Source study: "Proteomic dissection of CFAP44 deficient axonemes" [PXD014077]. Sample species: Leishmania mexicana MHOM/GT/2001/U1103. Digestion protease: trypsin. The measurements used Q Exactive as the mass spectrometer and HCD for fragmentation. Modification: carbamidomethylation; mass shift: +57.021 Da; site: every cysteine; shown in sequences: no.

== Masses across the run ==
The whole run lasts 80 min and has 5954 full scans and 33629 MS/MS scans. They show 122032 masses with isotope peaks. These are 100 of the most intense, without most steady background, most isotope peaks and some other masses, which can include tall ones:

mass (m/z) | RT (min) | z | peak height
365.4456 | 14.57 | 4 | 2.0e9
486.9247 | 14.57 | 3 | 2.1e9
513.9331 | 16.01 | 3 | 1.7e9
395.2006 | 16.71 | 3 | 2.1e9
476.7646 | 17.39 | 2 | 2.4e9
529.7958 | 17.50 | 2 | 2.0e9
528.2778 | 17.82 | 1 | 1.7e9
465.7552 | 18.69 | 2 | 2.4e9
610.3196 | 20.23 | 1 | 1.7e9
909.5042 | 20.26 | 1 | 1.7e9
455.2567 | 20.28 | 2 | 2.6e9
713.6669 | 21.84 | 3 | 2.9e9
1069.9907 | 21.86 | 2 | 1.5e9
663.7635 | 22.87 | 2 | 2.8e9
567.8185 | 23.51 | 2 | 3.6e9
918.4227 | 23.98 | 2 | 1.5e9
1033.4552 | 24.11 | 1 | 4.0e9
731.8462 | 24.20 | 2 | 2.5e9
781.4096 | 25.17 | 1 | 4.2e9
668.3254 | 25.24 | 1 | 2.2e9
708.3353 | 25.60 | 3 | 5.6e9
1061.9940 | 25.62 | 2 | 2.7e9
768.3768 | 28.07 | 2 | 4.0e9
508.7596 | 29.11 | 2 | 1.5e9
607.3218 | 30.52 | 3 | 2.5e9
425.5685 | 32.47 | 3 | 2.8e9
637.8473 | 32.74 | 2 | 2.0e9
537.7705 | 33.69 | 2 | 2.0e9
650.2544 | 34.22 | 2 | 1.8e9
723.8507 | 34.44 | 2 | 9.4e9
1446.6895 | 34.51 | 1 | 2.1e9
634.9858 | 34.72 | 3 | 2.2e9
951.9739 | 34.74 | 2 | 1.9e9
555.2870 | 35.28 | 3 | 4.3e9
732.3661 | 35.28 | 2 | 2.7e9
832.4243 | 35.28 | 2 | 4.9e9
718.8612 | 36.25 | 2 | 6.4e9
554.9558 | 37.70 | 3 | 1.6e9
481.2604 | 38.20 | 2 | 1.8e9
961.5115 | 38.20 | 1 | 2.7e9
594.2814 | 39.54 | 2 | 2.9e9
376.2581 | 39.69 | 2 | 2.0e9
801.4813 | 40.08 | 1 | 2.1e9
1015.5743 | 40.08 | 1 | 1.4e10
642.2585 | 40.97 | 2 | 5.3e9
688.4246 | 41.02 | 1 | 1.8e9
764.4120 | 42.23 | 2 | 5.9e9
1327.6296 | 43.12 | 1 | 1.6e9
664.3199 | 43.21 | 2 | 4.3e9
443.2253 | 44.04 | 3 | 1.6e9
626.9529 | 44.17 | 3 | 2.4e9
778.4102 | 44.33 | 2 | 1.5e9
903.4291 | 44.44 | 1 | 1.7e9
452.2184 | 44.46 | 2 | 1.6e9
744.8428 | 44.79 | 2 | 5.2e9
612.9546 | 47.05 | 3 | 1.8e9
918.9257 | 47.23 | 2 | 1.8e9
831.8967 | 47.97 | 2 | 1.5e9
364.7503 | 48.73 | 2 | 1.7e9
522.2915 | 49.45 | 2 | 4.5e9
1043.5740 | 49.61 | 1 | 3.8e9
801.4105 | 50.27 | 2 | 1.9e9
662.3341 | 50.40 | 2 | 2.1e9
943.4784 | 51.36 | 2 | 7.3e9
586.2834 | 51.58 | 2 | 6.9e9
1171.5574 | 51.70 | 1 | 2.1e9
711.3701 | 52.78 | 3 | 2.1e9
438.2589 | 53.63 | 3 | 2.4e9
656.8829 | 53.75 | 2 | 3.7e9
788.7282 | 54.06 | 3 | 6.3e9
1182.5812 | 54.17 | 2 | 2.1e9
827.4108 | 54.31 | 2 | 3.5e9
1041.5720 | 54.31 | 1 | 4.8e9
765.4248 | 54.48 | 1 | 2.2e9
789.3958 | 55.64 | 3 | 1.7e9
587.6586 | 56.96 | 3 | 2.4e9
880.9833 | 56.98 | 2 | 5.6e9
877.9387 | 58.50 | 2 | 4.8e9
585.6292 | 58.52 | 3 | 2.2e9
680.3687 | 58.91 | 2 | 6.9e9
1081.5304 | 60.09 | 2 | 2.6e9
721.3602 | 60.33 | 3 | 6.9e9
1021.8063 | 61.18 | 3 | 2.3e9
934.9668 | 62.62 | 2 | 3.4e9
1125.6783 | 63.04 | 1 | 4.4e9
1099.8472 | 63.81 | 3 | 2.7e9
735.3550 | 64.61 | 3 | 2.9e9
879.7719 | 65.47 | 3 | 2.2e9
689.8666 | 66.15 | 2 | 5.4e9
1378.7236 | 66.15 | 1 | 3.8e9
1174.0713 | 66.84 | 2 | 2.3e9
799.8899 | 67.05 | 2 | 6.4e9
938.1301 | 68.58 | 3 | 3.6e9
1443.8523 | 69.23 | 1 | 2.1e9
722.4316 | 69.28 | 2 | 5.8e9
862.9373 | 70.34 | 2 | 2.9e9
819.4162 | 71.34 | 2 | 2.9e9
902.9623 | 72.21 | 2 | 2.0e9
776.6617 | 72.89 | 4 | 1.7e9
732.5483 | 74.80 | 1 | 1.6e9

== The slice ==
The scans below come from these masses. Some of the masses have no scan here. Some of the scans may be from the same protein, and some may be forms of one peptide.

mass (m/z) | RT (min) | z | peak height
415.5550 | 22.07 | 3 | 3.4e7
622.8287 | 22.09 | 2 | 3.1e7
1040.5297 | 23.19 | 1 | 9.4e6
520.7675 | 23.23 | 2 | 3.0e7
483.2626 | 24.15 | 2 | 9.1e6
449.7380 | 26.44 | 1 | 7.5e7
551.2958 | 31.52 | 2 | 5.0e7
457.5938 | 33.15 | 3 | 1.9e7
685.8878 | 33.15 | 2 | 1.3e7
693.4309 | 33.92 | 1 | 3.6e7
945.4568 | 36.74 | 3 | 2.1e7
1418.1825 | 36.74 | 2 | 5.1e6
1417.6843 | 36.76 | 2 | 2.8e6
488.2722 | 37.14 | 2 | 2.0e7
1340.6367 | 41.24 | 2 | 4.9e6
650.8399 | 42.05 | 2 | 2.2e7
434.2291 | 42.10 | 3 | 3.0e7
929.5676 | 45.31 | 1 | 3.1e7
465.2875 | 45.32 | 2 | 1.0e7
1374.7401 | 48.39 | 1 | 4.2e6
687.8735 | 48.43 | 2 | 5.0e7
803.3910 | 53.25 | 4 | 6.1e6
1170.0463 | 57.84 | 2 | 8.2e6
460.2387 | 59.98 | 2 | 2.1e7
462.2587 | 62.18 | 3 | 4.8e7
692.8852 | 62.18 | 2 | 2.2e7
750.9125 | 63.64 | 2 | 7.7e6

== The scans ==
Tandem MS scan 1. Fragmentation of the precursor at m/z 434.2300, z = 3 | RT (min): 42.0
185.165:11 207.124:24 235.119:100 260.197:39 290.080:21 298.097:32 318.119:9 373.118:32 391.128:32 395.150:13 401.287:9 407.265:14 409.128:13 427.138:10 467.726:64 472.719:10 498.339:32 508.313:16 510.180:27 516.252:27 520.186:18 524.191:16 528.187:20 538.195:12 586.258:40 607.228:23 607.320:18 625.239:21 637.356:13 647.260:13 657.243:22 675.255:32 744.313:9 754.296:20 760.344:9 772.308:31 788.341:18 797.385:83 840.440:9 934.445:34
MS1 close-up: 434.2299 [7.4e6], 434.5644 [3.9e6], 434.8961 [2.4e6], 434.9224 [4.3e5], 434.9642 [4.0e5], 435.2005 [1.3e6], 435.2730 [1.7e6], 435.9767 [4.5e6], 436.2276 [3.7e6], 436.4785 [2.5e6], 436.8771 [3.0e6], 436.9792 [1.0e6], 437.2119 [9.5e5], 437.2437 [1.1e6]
Annotation: y_2 at 260.197; y_3 at 407.265; y_4 at 508.313; y_5 at 637.356; y_6 at 797.385; y_7 at 934.445; y_7(2+) at 467.726; y_8(2+) at 516.252; int(CET-H2O) at 373.118; int(CET) at 391.128; int(PHC) at 395.150; int(HCE-H2O) at 409.128; int(HCE) at 427.138; int(PHCE) at 524.191; int(HCET) at 528.187; int(CETF) at 538.195; int(PHCET) at 625.239; int(PHCETF) at 772.308
Ranked matches:
1. GLVPHCETFLK (99%)

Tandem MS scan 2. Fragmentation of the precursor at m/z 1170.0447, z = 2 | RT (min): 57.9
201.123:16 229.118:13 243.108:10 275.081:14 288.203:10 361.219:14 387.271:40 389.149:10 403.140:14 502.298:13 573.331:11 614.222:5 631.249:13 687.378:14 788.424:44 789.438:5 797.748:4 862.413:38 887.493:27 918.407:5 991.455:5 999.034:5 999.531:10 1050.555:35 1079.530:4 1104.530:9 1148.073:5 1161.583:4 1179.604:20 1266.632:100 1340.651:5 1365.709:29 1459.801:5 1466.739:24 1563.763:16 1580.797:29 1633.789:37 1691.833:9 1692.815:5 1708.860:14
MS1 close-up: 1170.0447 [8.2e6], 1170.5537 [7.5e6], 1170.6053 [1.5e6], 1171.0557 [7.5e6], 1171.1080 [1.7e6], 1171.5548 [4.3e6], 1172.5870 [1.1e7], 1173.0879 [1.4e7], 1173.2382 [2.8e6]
Annotation: y_2 at 288.203; y_3 at 387.271; y_4 at 502.298; y_5 at 573.331; y_6 at 687.378; y_7 at 788.424; y_8 at 887.493; y_9 at 1050.555; y_10 at 1179.604; y_11 at 1266.632; y_12 at 1365.709; y_13 at 1466.739; y_14 at 1580.797; y_15 at 1708.860; b_2 at 229.118; b_3 at 389.149; b_5 at 631.249; y_10-H2O at 1161.583; y_14-NH3 at 1563.763; y_15-NH3 at 1691.833; b_5-NH3 at 614.222; a_2 at 201.123; int(NQ) at 243.108; int(CN) at 275.081; int(CNQ) at 403.140
Ranked matches:
1. DLCNQQNTVSEYVTNADVLR (90%)

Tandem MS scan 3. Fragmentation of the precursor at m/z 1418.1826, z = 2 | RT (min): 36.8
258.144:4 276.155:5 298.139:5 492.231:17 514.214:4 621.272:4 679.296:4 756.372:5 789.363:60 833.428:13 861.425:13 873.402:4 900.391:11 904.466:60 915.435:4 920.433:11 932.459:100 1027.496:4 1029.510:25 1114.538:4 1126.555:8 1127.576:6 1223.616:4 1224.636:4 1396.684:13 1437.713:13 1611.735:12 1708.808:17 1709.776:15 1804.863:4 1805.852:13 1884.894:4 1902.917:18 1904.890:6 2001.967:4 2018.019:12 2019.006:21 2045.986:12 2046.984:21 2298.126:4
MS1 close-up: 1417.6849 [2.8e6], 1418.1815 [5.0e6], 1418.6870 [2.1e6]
Annotation: y_2 at 276.155; y_4 at 492.231; y_5 at 621.272; y_7 at 789.363; y_14 at 1611.735; y_15 at 1708.808; y_16 at 1805.852; y_17 at 1902.917; b_9 at 861.425; b_10 at 932.459; b_11 at 1029.510; b_12 at 1126.555; b_13 at 1223.616; b_18 at 1804.863; b_20 at 2045.986; y_2-H2O at 258.144; y_8-NH3 at 900.391; y_17-H2O at 1884.894; b_10-NH3 at 915.435; a_9 at 833.428; a_10 at 904.466; int(PAE) at 298.139; int(PAESE) at 514.214; int(PPPEEE) at 679.296; b_20 M+1 at 2046.984
Ranked matches:
1. RAMATATSAAPPPPPEEELQPAESEEK isolated at M+1 (90%)

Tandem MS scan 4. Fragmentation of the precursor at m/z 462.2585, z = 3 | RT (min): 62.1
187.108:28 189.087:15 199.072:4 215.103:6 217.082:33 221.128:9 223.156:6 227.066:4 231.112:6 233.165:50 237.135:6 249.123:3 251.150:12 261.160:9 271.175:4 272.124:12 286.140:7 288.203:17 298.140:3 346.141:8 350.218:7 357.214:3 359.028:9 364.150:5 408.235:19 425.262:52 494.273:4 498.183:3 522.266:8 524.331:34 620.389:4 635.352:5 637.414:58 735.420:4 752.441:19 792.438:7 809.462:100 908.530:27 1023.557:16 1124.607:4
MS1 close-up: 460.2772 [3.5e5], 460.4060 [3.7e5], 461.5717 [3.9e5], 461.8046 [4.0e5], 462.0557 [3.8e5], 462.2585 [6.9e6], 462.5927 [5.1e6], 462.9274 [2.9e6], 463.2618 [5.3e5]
Annotation: y_2 at 288.203; y_3 at 425.262; y_4 at 524.331; y_5 at 637.414; y_6 at 752.441; y_7 at 809.462; y_8 at 908.530; y_9 at 1023.557; y_10 at 1124.607; b_2 at 261.160; y_2-NH3 at 271.175; y_3-NH3 at 408.235; y_5-NH3 at 620.389; y_6-NH3 at 735.420; y_7-NH3 at 792.438; a_2 at 233.165; int(DV-CO) at 187.108; int(TD-CO) at 189.087; int(TD-H2O) at 199.072; int(DV) at 215.103; int(TD) at 217.082; int(FT-CO) at 221.128; int(HL-CO) at 223.156; int(FT-H2O) at 231.112; int(VH) at 237.135; int(FT) at 249.123; int(HL) at 251.150; int(DVG) at 272.124; int(GDL) at 286.140; int(FTD-H2O) at 346.141; int(LVH) at 350.218; int(FTD) at 364.150
Ranked matches:
1. LFTDVGDLVHLR (99%)

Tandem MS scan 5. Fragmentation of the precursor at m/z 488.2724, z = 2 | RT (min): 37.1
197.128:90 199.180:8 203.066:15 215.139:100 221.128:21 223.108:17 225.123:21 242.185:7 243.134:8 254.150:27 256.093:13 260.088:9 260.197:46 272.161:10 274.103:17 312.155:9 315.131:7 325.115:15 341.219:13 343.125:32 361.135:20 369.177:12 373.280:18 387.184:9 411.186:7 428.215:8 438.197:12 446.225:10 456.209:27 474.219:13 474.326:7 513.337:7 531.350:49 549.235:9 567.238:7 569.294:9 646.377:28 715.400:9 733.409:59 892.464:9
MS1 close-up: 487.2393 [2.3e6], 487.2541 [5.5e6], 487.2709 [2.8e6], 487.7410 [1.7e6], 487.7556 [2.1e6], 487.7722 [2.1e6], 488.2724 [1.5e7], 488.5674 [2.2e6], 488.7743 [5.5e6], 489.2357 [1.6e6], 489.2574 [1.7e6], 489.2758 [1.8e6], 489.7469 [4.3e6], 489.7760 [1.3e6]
Annotation: y_2 at 260.197; y_3 at 373.280; y_4 at 474.326; y_5 at 531.350; y_6 at 646.377; y_7 at 733.409; b_2 at 243.134; y_2-H2O at 242.185; y_5-H2O at 513.337; y_7-H2O at 715.400; b_2-H2O at 225.123; b_3-H2O at 312.155; a_2 at 215.139; int(SD) at 203.066; int(GTL-H2O) at 254.150; int(DGT-H2O) at 256.093; int(SDG) at 260.088; int(GTL) at 272.161; int(DGT) at 274.103; int(SDGT) at 361.135; int(DGTL) at 387.184
Ranked matches:
1. ELSDGTLLK (99%)

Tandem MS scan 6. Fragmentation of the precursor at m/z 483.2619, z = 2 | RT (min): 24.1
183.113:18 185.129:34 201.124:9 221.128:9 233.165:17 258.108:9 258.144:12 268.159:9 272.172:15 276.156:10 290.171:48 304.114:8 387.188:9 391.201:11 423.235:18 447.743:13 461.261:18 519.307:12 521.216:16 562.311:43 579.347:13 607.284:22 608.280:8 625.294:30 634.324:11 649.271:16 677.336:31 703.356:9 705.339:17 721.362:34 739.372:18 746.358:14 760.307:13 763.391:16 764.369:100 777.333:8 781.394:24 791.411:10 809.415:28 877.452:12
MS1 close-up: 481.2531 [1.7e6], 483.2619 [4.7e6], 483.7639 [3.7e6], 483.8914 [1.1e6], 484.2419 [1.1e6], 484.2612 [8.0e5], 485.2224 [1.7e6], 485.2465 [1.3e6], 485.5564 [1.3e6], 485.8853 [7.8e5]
Annotation: y_4(2+) at 290.171; y_6 at 781.394; y_6(2+) at 391.201; y_7(2+) at 447.743; b_2 at 185.129; b_4 at 387.188; b_7 at 791.411; y_3-NH3 at 461.261; y_4-NH3 at 562.311; y_5-NH3 at 677.336; y_6-H2O at 763.391; y_6-NH3 at 764.369; y_7-NH3 at 877.452; int(LS-H2O) at 183.113; int(LS) at 201.124; int(SDT) at 304.114
Ranked matches:
1. ALSDTFRR (99%)

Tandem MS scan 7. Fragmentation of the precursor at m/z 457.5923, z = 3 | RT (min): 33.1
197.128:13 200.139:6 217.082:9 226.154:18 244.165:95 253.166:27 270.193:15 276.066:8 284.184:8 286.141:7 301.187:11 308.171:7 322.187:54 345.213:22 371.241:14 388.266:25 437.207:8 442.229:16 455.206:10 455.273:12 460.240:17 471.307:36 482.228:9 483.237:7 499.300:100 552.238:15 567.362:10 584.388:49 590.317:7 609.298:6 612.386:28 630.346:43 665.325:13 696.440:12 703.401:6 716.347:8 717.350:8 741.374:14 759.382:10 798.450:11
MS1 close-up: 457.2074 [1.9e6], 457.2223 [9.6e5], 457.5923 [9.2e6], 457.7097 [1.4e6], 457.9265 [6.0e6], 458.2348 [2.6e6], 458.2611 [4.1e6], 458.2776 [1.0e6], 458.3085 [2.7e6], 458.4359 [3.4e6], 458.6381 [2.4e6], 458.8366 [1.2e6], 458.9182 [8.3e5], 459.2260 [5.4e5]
Annotation: y_2 at 244.165; y_3 at 345.213; y_4 at 460.240; y_6 at 630.346; y_7 at 759.382; b_2 at 270.193; b_3 at 371.241; b_4 at 499.300; b_5 at 612.386; b_7 at 798.450; y_2-H2O at 226.154; y_4-H2O at 442.229; y_7-H2O at 741.374; b_2-NH3 at 253.166; a_4 at 471.307; a_5 at 584.388; int(DT) at 217.082; int(GID) at 286.141
Ranked matches:
1. LRTQLEGIDTPK (99%)

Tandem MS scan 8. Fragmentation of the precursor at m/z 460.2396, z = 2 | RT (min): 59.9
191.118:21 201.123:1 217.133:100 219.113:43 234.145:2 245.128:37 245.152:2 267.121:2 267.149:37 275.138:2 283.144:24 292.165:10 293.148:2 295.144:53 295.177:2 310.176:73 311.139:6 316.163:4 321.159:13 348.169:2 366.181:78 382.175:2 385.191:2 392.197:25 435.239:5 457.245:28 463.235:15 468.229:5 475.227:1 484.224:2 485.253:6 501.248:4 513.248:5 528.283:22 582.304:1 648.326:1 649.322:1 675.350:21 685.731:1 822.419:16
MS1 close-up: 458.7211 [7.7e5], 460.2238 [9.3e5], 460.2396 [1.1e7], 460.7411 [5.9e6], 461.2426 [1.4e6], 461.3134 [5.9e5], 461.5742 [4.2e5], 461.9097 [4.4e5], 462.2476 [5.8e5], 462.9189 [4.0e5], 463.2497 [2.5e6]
Annotation: y_2 at 310.176; y_3 at 457.245; y_4 at 528.283; y_5 at 675.350; y_6 at 822.419; b_2 at 245.128; b_3 at 392.197; b_4 at 463.235; y_2-H2O at 292.165; y_2-NH3 at 293.148; a_2 at 217.133; a_4 at 435.239; int(FA-CO) at 191.118; int(FA) at 219.113; int(FF-CO) at 267.149; int(FY-CO) at 283.144; int(FF) at 295.144; int(FY) at 311.139; int(FFA) at 366.181; int(AFY) at 382.175; int(FFAF) at 513.248
Ranked matches:
1. PFFAFYK (98%)

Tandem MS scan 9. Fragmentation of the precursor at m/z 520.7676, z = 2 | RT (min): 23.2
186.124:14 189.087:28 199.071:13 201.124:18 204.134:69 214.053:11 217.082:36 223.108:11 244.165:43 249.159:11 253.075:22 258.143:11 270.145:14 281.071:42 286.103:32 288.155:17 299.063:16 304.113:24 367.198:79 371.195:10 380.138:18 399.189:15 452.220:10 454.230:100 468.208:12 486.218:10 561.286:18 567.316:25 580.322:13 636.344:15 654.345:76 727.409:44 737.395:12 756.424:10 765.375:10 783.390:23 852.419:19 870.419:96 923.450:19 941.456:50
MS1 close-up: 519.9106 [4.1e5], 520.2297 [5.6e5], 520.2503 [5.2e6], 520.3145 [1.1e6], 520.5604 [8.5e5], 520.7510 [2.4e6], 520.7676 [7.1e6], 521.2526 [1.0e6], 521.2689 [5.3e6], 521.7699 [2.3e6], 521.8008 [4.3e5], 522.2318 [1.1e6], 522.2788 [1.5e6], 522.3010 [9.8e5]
Annotation: y_2 at 204.134; y_3 at 367.198; y_4 at 454.230; y_5 at 567.316; y_6 at 654.345; y_7 at 783.390; y_8 at 870.419; y_9 at 941.456; b_3 at 258.143; y_2-H2O at 186.124; y_7-H2O at 765.375; y_9-H2O at 923.450; int(SE-CO) at 189.087; int(SE-H2O) at 199.071; int(SL) at 201.124; int(SE) at 217.082; int(SLS-H2O) at 270.145; int(SES-H2O) at 286.103; int(SLS) at 288.155; int(SES) at 304.113
Ranked matches:
1. VASESLSYGK (99%)

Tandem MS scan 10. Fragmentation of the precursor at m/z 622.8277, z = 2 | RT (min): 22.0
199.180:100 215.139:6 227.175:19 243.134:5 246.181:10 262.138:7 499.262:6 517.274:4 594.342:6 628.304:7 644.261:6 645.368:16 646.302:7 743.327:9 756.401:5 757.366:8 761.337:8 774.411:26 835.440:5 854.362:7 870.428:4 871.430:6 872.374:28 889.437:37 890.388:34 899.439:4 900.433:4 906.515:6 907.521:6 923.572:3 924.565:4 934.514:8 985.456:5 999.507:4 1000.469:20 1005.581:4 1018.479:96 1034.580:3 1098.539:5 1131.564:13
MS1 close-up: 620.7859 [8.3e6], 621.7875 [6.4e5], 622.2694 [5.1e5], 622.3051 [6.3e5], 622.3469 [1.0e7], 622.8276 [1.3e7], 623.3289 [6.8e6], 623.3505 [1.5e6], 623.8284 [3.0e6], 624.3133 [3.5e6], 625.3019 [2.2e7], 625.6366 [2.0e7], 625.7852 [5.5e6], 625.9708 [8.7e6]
Annotation: y_2 at 262.138; y_5 at 645.368; y_6 at 774.411; y_7 at 889.437; y_8 at 1018.479; y_9 at 1131.564; b_2 at 227.175; b_7 at 870.428; b_9 at 1098.539; y_6-H2O at 756.401; y_7-H2O at 871.430; y_8-H2O at 1000.469; a_2 at 199.180; int(IE-CO) at 215.139; int(IE) at 243.134; int(NRLD) at 499.262
Ranked matches:
1. LIEDENRLDK (99%)

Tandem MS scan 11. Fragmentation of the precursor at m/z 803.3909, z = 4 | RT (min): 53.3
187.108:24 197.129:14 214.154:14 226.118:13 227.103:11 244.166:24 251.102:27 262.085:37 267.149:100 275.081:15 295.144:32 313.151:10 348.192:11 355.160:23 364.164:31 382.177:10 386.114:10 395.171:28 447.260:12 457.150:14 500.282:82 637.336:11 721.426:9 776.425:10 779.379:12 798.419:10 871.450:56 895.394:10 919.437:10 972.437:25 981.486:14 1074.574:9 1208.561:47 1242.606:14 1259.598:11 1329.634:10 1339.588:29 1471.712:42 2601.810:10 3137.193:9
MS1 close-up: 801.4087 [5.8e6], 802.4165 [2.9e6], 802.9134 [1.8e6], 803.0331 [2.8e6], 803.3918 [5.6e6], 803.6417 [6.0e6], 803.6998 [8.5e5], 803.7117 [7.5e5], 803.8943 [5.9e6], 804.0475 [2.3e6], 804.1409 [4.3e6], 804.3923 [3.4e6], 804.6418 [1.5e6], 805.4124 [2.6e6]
Annotation: y_4 at 500.282; y_5 at 637.336; y_7 at 871.450; y_12 at 1471.712; b_2 at 295.144; b_3 at 382.177; y_10-NH3 at 1242.606; b_3-H2O at 364.164; a_2 at 267.149; int(SV) at 187.108; int(PQ) at 226.118; int(CN) at 275.081
Ranked matches:
1. FFSVECNAVLESLKDPDEMKPHHPQQK (60%)

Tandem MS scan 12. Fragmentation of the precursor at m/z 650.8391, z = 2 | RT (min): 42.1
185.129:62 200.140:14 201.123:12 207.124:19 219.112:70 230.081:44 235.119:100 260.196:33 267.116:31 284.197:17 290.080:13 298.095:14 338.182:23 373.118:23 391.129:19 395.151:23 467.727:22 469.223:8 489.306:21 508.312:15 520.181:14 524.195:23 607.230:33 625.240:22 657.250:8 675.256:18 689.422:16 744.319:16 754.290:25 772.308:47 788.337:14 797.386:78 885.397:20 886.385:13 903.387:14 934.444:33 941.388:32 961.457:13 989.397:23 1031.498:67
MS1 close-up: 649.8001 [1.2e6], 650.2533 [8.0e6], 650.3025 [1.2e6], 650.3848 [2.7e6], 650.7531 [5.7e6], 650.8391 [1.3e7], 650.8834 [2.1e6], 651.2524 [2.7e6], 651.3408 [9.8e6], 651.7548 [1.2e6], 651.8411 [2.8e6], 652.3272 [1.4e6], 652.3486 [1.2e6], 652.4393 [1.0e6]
Same neutral mass as scan 1, at another charge and at about the same time. Shared peaks include scan 1's y_2, y_4, y_6, y_7 and y_7(2+).
Annotation: y_2 at 260.196; y_4 at 508.312; y_6 at 797.386; y_7 at 934.444; y_7(2+) at 467.727; y_8 at 1031.498; int(CET-H2O) at 373.118; int(CET) at 391.129; int(PHC) at 395.151; int(PHCE) at 524.195; int(PHCET) at 625.240; int(PHCETF) at 772.308
Ranked matches:
1. GLVPHCETFLK (99%)

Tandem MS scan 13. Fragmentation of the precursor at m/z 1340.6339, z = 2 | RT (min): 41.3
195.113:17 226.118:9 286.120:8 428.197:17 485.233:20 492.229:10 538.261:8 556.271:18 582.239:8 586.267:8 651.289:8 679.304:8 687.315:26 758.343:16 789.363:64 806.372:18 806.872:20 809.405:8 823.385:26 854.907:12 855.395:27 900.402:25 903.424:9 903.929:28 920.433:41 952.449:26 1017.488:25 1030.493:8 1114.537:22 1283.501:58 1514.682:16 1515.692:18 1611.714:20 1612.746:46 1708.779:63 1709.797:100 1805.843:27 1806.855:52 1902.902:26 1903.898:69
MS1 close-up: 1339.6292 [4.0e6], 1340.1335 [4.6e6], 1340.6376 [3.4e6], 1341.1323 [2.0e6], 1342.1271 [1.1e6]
Annotation: y_4 at 492.229; y_7 at 789.363; y_9 at 1030.493; y_13 at 1514.682; y_14 at 1611.714; y_14(2+) at 806.372; y_15 at 1708.779; y_15(2+) at 854.907; y_16 at 1805.843; y_16(2+) at 903.424; y_17 at 1902.902; y_8-NH3 at 900.402; b_5-H2O at 428.197; b_8-H2O at 687.315; b_9-H2O at 758.343; b_10-H2O at 855.395; b_11-H2O at 952.449; int(PPEEE) at 582.239; y_14(2+) M+1 at 806.872; y_16(2+) M+1 at 903.929; y_13 M+1 at 1515.692; y_15 M+1 at 1709.797; y_16 M+1 at 1806.855; y_17 M+1 at 1903.898
Ranked matches:
1. AMATATSAAPPPPPEEELQPAESEEK isolated at M+2 (90%)

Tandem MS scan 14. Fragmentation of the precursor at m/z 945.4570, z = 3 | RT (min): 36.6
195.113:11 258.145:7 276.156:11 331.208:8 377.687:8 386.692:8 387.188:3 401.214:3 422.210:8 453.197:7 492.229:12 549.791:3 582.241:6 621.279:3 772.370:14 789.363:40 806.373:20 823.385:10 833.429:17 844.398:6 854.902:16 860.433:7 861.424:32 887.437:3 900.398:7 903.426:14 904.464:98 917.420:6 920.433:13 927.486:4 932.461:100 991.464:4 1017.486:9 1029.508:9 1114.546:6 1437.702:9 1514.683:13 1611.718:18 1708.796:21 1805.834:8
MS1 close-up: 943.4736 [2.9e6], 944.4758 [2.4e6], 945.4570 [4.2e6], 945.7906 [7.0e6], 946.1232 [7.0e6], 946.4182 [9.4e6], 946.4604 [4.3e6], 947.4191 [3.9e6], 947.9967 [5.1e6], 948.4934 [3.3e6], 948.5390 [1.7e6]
Annotation: y_2 at 276.156; y_4 at 492.229; y_5 at 621.279; y_7 at 789.363; y_8 at 917.420; y_13 at 1514.683; y_14(2+) at 806.373; y_15 at 1708.796; y_15(2+) at 854.902; y_16 at 1805.834; y_16(2+) at 903.426; b_9 at 861.424; b_10 at 932.461; b_11 at 1029.508; y_2-H2O at 258.145; y_3-H2O at 387.188; y_8-NH3 at 900.398; b_8-H2O at 772.370; b_8-H2O(2+) at 386.692; b_9-NH3 at 844.398; b_9-H2O(2+) at 422.210; a_9 at 833.429; a_10 at 904.464; int(PP) at 195.113; int(PPEE) at 453.197; int(PPEEE) at 582.241
Ranked matches:
1. RAMATATSAAPPPPPEEELQPAESEEK (90%)

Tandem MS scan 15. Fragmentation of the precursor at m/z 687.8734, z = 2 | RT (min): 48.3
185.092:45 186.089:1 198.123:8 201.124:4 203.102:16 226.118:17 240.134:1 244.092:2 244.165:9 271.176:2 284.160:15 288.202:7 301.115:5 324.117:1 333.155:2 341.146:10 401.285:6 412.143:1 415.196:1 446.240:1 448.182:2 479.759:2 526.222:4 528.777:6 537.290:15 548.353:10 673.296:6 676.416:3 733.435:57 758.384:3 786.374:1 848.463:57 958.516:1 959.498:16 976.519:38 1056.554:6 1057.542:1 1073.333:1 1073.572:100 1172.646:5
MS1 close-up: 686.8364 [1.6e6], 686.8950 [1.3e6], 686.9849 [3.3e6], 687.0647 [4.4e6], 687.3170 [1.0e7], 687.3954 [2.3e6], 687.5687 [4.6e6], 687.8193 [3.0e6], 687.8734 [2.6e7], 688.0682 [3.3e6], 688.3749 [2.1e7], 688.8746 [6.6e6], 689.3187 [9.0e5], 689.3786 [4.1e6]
Annotation: y_2 at 288.202; y_3 at 401.285; y_4 at 548.353; y_5 at 676.416; y_6 at 733.435; y_7 at 848.463; y_8 at 976.519; y_9 at 1073.572; y_9(2+) at 537.290; y_10 at 1172.646; b_2 at 203.102; y_2-NH3 at 271.176; y_8-H2O at 958.516; y_8-NH3 at 959.498; y_8-H2O(2+) at 479.759; y_9-NH3 at 1056.554; y_9-NH3(2+) at 528.777; b_2-H2O at 185.092; b_3-H2O at 284.160; int(GQ) at 186.089; int(PQ-CO) at 198.123; int(TV) at 201.124; int(PQ) at 226.118; int(QD) at 244.092; int(QDG) at 301.115; int(GQF) at 333.155; int(PQD) at 341.146; int(GQFI) at 446.240; int(DGQF) at 448.182; int(PQDGQ) at 526.222; int(PQDGQF) at 673.296
Ranked matches:
1. TTVPQDGQFILR (99%)

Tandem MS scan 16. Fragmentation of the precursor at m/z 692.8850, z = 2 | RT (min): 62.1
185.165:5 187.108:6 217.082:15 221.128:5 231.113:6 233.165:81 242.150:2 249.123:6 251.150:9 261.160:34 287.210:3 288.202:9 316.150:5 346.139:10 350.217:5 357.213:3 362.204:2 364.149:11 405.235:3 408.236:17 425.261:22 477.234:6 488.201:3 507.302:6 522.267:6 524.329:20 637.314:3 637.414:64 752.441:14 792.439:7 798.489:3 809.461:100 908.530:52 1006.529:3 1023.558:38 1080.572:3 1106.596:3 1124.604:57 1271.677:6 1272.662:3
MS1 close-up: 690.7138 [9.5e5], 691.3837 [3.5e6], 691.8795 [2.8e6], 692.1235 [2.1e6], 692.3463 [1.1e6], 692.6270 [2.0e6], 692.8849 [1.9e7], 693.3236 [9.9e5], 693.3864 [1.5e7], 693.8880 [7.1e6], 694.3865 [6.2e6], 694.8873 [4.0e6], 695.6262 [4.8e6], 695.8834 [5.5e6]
The same neutral mass as scan 4, at another charge and at about the same time. Recurring here: that scan's y_3, y_4, y_5, y_6, y_7, y_8, y_9 and y_10.
Annotation: y_2 at 288.202; y_3 at 425.261; y_4 at 524.329; y_5 at 637.414; y_6 at 752.441; y_7 at 809.461; y_7(2+) at 405.235; y_8 at 908.530; y_9 at 1023.558; y_10 at 1124.604; y_11 at 1271.677; b_2 at 261.160; b_3 at 362.204; b_4 at 477.234; y_3-NH3 at 408.236; y_4-NH3 at 507.302; y_7-NH3 at 792.439; y_9-NH3 at 1006.529; y_10-H2O at 1106.596; a_2 at 233.165; int(TD) at 217.082; int(FT-CO) at 221.128; int(FT-H2O) at 231.113; int(FT) at 249.123; int(HL) at 251.150; int(TDV) at 316.150; int(FTD-H2O) at 346.139; int(LVH) at 350.217; int(FTD) at 364.149
Ranked matches:
1. LFTDVGDLVHLR (99%)

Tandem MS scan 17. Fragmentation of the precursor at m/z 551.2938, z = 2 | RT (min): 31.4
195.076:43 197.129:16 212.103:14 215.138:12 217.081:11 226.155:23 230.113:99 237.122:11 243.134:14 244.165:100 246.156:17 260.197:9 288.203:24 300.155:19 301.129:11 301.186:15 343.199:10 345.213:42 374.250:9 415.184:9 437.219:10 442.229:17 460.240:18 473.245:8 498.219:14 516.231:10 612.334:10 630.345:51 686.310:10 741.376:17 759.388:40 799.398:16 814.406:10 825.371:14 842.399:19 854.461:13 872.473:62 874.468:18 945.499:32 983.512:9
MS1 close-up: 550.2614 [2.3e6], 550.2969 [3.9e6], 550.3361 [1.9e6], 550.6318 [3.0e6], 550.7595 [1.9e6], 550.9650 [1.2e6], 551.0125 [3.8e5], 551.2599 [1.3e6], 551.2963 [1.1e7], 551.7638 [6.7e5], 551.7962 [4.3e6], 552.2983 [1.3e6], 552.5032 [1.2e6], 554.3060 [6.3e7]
Against scan 7, the neutral mass is about 269.18 Da lighter. The peaks in common include scan 7's y_2, y_3, y_4, y_6 and y_7. Moved by the same mass: scan 7's b_4 to 230.113 (b_2 here), b_5 to 343.199 (b_3 here).
Annotation: y_2 at 244.165; y_3 at 345.213; y_4 at 460.240; y_6 at 630.345; y_7 at 759.388; y_8 at 872.473; b_2 at 230.113; b_3 at 343.199; y_2-H2O at 226.155; y_4-H2O at 442.229; y_6-H2O at 612.334; y_7-H2O at 741.376; y_8-H2O at 854.461; y_9-NH3 at 983.512; b_2-H2O at 212.103; int(LE-CO) at 215.138; int(DT) at 217.081; int(LE) at 243.134; int(LEG) at 300.155; int(EGID) at 415.184
Ranked matches:
1. TQLEGIDTPK (99%)

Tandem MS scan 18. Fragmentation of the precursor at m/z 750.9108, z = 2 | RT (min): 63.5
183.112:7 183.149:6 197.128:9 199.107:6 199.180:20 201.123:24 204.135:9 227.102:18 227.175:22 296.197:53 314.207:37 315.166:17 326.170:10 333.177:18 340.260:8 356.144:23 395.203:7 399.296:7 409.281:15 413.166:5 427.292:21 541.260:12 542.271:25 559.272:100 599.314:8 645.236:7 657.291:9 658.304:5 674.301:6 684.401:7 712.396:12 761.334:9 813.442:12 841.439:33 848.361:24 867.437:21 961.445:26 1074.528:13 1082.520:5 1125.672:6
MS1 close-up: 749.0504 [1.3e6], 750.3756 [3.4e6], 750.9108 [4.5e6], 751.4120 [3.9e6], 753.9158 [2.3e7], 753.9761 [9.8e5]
Annotation: y_2 at 204.135; y_3 at 333.177; y_5 at 559.272; y_6 at 674.301; y_7 at 761.334; y_8 at 848.361; y_9 at 961.445; y_10 at 1074.528; b_2 at 201.123; b_3 at 314.207; b_4 at 427.292; y_3-H2O at 315.166; y_5-H2O at 541.260; b_2-H2O at 183.112; b_3-H2O at 296.197; b_4-H2O at 409.281; a_4 at 399.296; int(PE-CO) at 199.107; int(LL-CO) at 199.180; int(PE) at 227.102; int(LL) at 227.175; int(LLL) at 340.260; int(PEE) at 356.144; int(PEEG) at 413.166
Ranked matches:
1. LSLLLISSDPEEGK (99%)

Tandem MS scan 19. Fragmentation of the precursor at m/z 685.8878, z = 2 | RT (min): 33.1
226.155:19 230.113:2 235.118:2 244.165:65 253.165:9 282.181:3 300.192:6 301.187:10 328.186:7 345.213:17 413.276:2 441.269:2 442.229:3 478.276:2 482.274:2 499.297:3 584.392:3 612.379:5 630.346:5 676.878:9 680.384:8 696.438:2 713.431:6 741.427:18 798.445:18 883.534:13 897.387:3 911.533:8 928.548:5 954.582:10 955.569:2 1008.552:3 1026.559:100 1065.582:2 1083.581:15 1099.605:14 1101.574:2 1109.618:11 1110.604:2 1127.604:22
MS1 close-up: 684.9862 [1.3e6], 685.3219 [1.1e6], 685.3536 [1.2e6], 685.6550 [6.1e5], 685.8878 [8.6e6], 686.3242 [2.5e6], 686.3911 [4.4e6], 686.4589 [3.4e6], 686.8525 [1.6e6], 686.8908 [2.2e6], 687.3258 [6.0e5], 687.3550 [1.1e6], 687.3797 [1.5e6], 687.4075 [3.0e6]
Same neutral mass as scan 7, at another charge and at about the same time. The peaks in common include that scan's b_4, b_5, b_7, y_2, y_3 and y_6.
Annotation: y_2 at 244.165; y_3 at 345.213; y_6 at 630.346; y_10 at 1101.574; b_4 at 499.297; b_5 at 612.379; b_6 at 741.427; b_7 at 798.445; b_8 at 911.533; b_9 at 1026.559; b_10 at 1127.604; y_2-H2O at 226.155; y_3-NH3 at 328.186; y_4-H2O at 442.229; b_2-NH3 at 253.165; b_4-NH3 at 482.274; b_9-H2O at 1008.552; a_6 at 713.431; a_8 at 883.534; a_10 at 1099.605; precursor-H2O(2+) at 676.878; int(TQ) at 230.113
Ranked matches:
1. LRTQLEGIDTPK (99%)

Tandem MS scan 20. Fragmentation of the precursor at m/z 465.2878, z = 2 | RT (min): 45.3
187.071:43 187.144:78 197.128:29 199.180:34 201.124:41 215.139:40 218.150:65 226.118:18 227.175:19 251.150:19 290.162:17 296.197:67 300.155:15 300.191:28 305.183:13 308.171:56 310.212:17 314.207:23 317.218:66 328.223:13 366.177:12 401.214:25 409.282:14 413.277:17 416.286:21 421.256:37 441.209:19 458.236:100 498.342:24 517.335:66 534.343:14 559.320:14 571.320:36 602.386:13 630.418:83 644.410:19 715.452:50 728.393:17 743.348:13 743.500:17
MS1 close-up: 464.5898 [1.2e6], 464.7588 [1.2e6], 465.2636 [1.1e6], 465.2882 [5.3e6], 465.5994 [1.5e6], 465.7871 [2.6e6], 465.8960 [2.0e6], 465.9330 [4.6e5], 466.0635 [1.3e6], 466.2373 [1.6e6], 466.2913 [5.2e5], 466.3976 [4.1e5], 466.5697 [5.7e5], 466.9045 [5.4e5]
Annotation: y_2 at 218.150; y_3 at 317.218; y_4 at 416.286; y_5 at 517.335; y_6 at 630.418; y_7 at 743.500; b_2 at 187.071; b_3 at 300.155; y_2-NH3 at 201.124; y_3-NH3 at 300.191; int(LTV-H2O) at 296.197; int(ILT-H2O) at 310.212; int(LTV) at 314.207; int(ILT) at 328.223; int(LTVV) at 413.277
Ranked matches:
1. DAILTVVAK (99%)

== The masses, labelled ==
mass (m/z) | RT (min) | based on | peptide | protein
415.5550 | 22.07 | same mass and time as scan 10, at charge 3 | LIEDENRLDK | Thioredoxin domain-containing protein (E9AT87)
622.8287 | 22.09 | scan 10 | LIEDENRLDK | Thioredoxin domain-containing protein (E9AT87)
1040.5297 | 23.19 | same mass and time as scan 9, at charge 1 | VASESLSYGK | Thioredoxin domain-containing protein (E9AT87)
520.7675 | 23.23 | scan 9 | VASESLSYGK | Thioredoxin domain-containing protein (E9AT87)
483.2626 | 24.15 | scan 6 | ALSDTFRR | Thioredoxin domain-containing protein (E9AT87)
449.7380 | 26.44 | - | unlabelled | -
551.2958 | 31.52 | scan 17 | TQLEGIDTPK | Thioredoxin domain-containing protein (E9AT87)
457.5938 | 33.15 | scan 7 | LRTQLEGIDTPK | Thioredoxin domain-containing protein (E9AT87)
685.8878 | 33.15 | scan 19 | LRTQLEGIDTPK | Thioredoxin domain-containing protein (E9AT87)
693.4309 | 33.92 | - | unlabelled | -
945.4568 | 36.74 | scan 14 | RAMATATSAAPPPPPEEELQPAESEEK | Thioredoxin domain-containing protein (E9AT87)
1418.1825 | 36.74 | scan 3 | RAMATATSAAPPPPPEEELQPAESEEK isolated at M+1 | Thioredoxin domain-containing protein (E9AT87)
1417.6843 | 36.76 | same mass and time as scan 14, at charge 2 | RAMATATSAAPPPPPEEELQPAESEEK | Thioredoxin domain-containing protein (E9AT87)
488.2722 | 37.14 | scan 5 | ELSDGTLLK | Thioredoxin domain-containing protein (E9AT87)
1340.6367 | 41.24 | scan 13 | AMATATSAAPPPPPEEELQPAESEEK isolated at M+2 | Thioredoxin domain-containing protein (E9AT87)
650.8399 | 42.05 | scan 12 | GLVPHCETFLK | Thioredoxin domain-containing protein (E9AT87)
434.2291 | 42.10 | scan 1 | GLVPHCETFLK | Thioredoxin domain-containing protein (E9AT87)
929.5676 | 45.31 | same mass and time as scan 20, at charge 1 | DAILTVVAK | Thioredoxin domain-containing protein (E9AT87)
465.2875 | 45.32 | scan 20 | DAILTVVAK | Thioredoxin domain-containing protein (E9AT87)
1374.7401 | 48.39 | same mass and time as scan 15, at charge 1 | TTVPQDGQFILR | Thioredoxin domain-containing protein (E9AT87)
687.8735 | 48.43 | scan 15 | TTVPQDGQFILR | Thioredoxin domain-containing protein (E9AT87)
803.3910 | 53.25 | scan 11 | FFSVECNAVLESLKDPDEMKPHHPQQK (uncertain) | Thioredoxin domain-containing protein (E9AT87), if the peptide is right
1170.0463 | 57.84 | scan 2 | DLCNQQNTVSEYVTNADVLR | Thioredoxin domain-containing protein (E9AT87)
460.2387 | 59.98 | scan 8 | PFFAFYK | Thioredoxin domain-containing protein (E9AT87)
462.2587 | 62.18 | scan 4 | LFTDVGDLVHLR | Thioredoxin domain-containing protein (E9AT87)
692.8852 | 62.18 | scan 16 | LFTDVGDLVHLR | Thioredoxin domain-containing protein (E9AT87)
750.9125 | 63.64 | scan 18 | LSLLLISSDPEEGK | Thioredoxin domain-containing protein (E9AT87)

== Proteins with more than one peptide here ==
- Scans 1, 2, 3, 4, 5, 6, 7, 8, 9, 10, 12, 13, 14, 15, 16, 17, 18, 19 and 20: 15 peptides of Thioredoxin domain-containing protein (LMXM_36_3090, E9AT87). These scans cover residues 47-66, 119-125, 129-140, 147-166, 236-244, 246-272, 610-653, 707-718 and 781-790 of its 825 residues. Scan 11 may belong here too.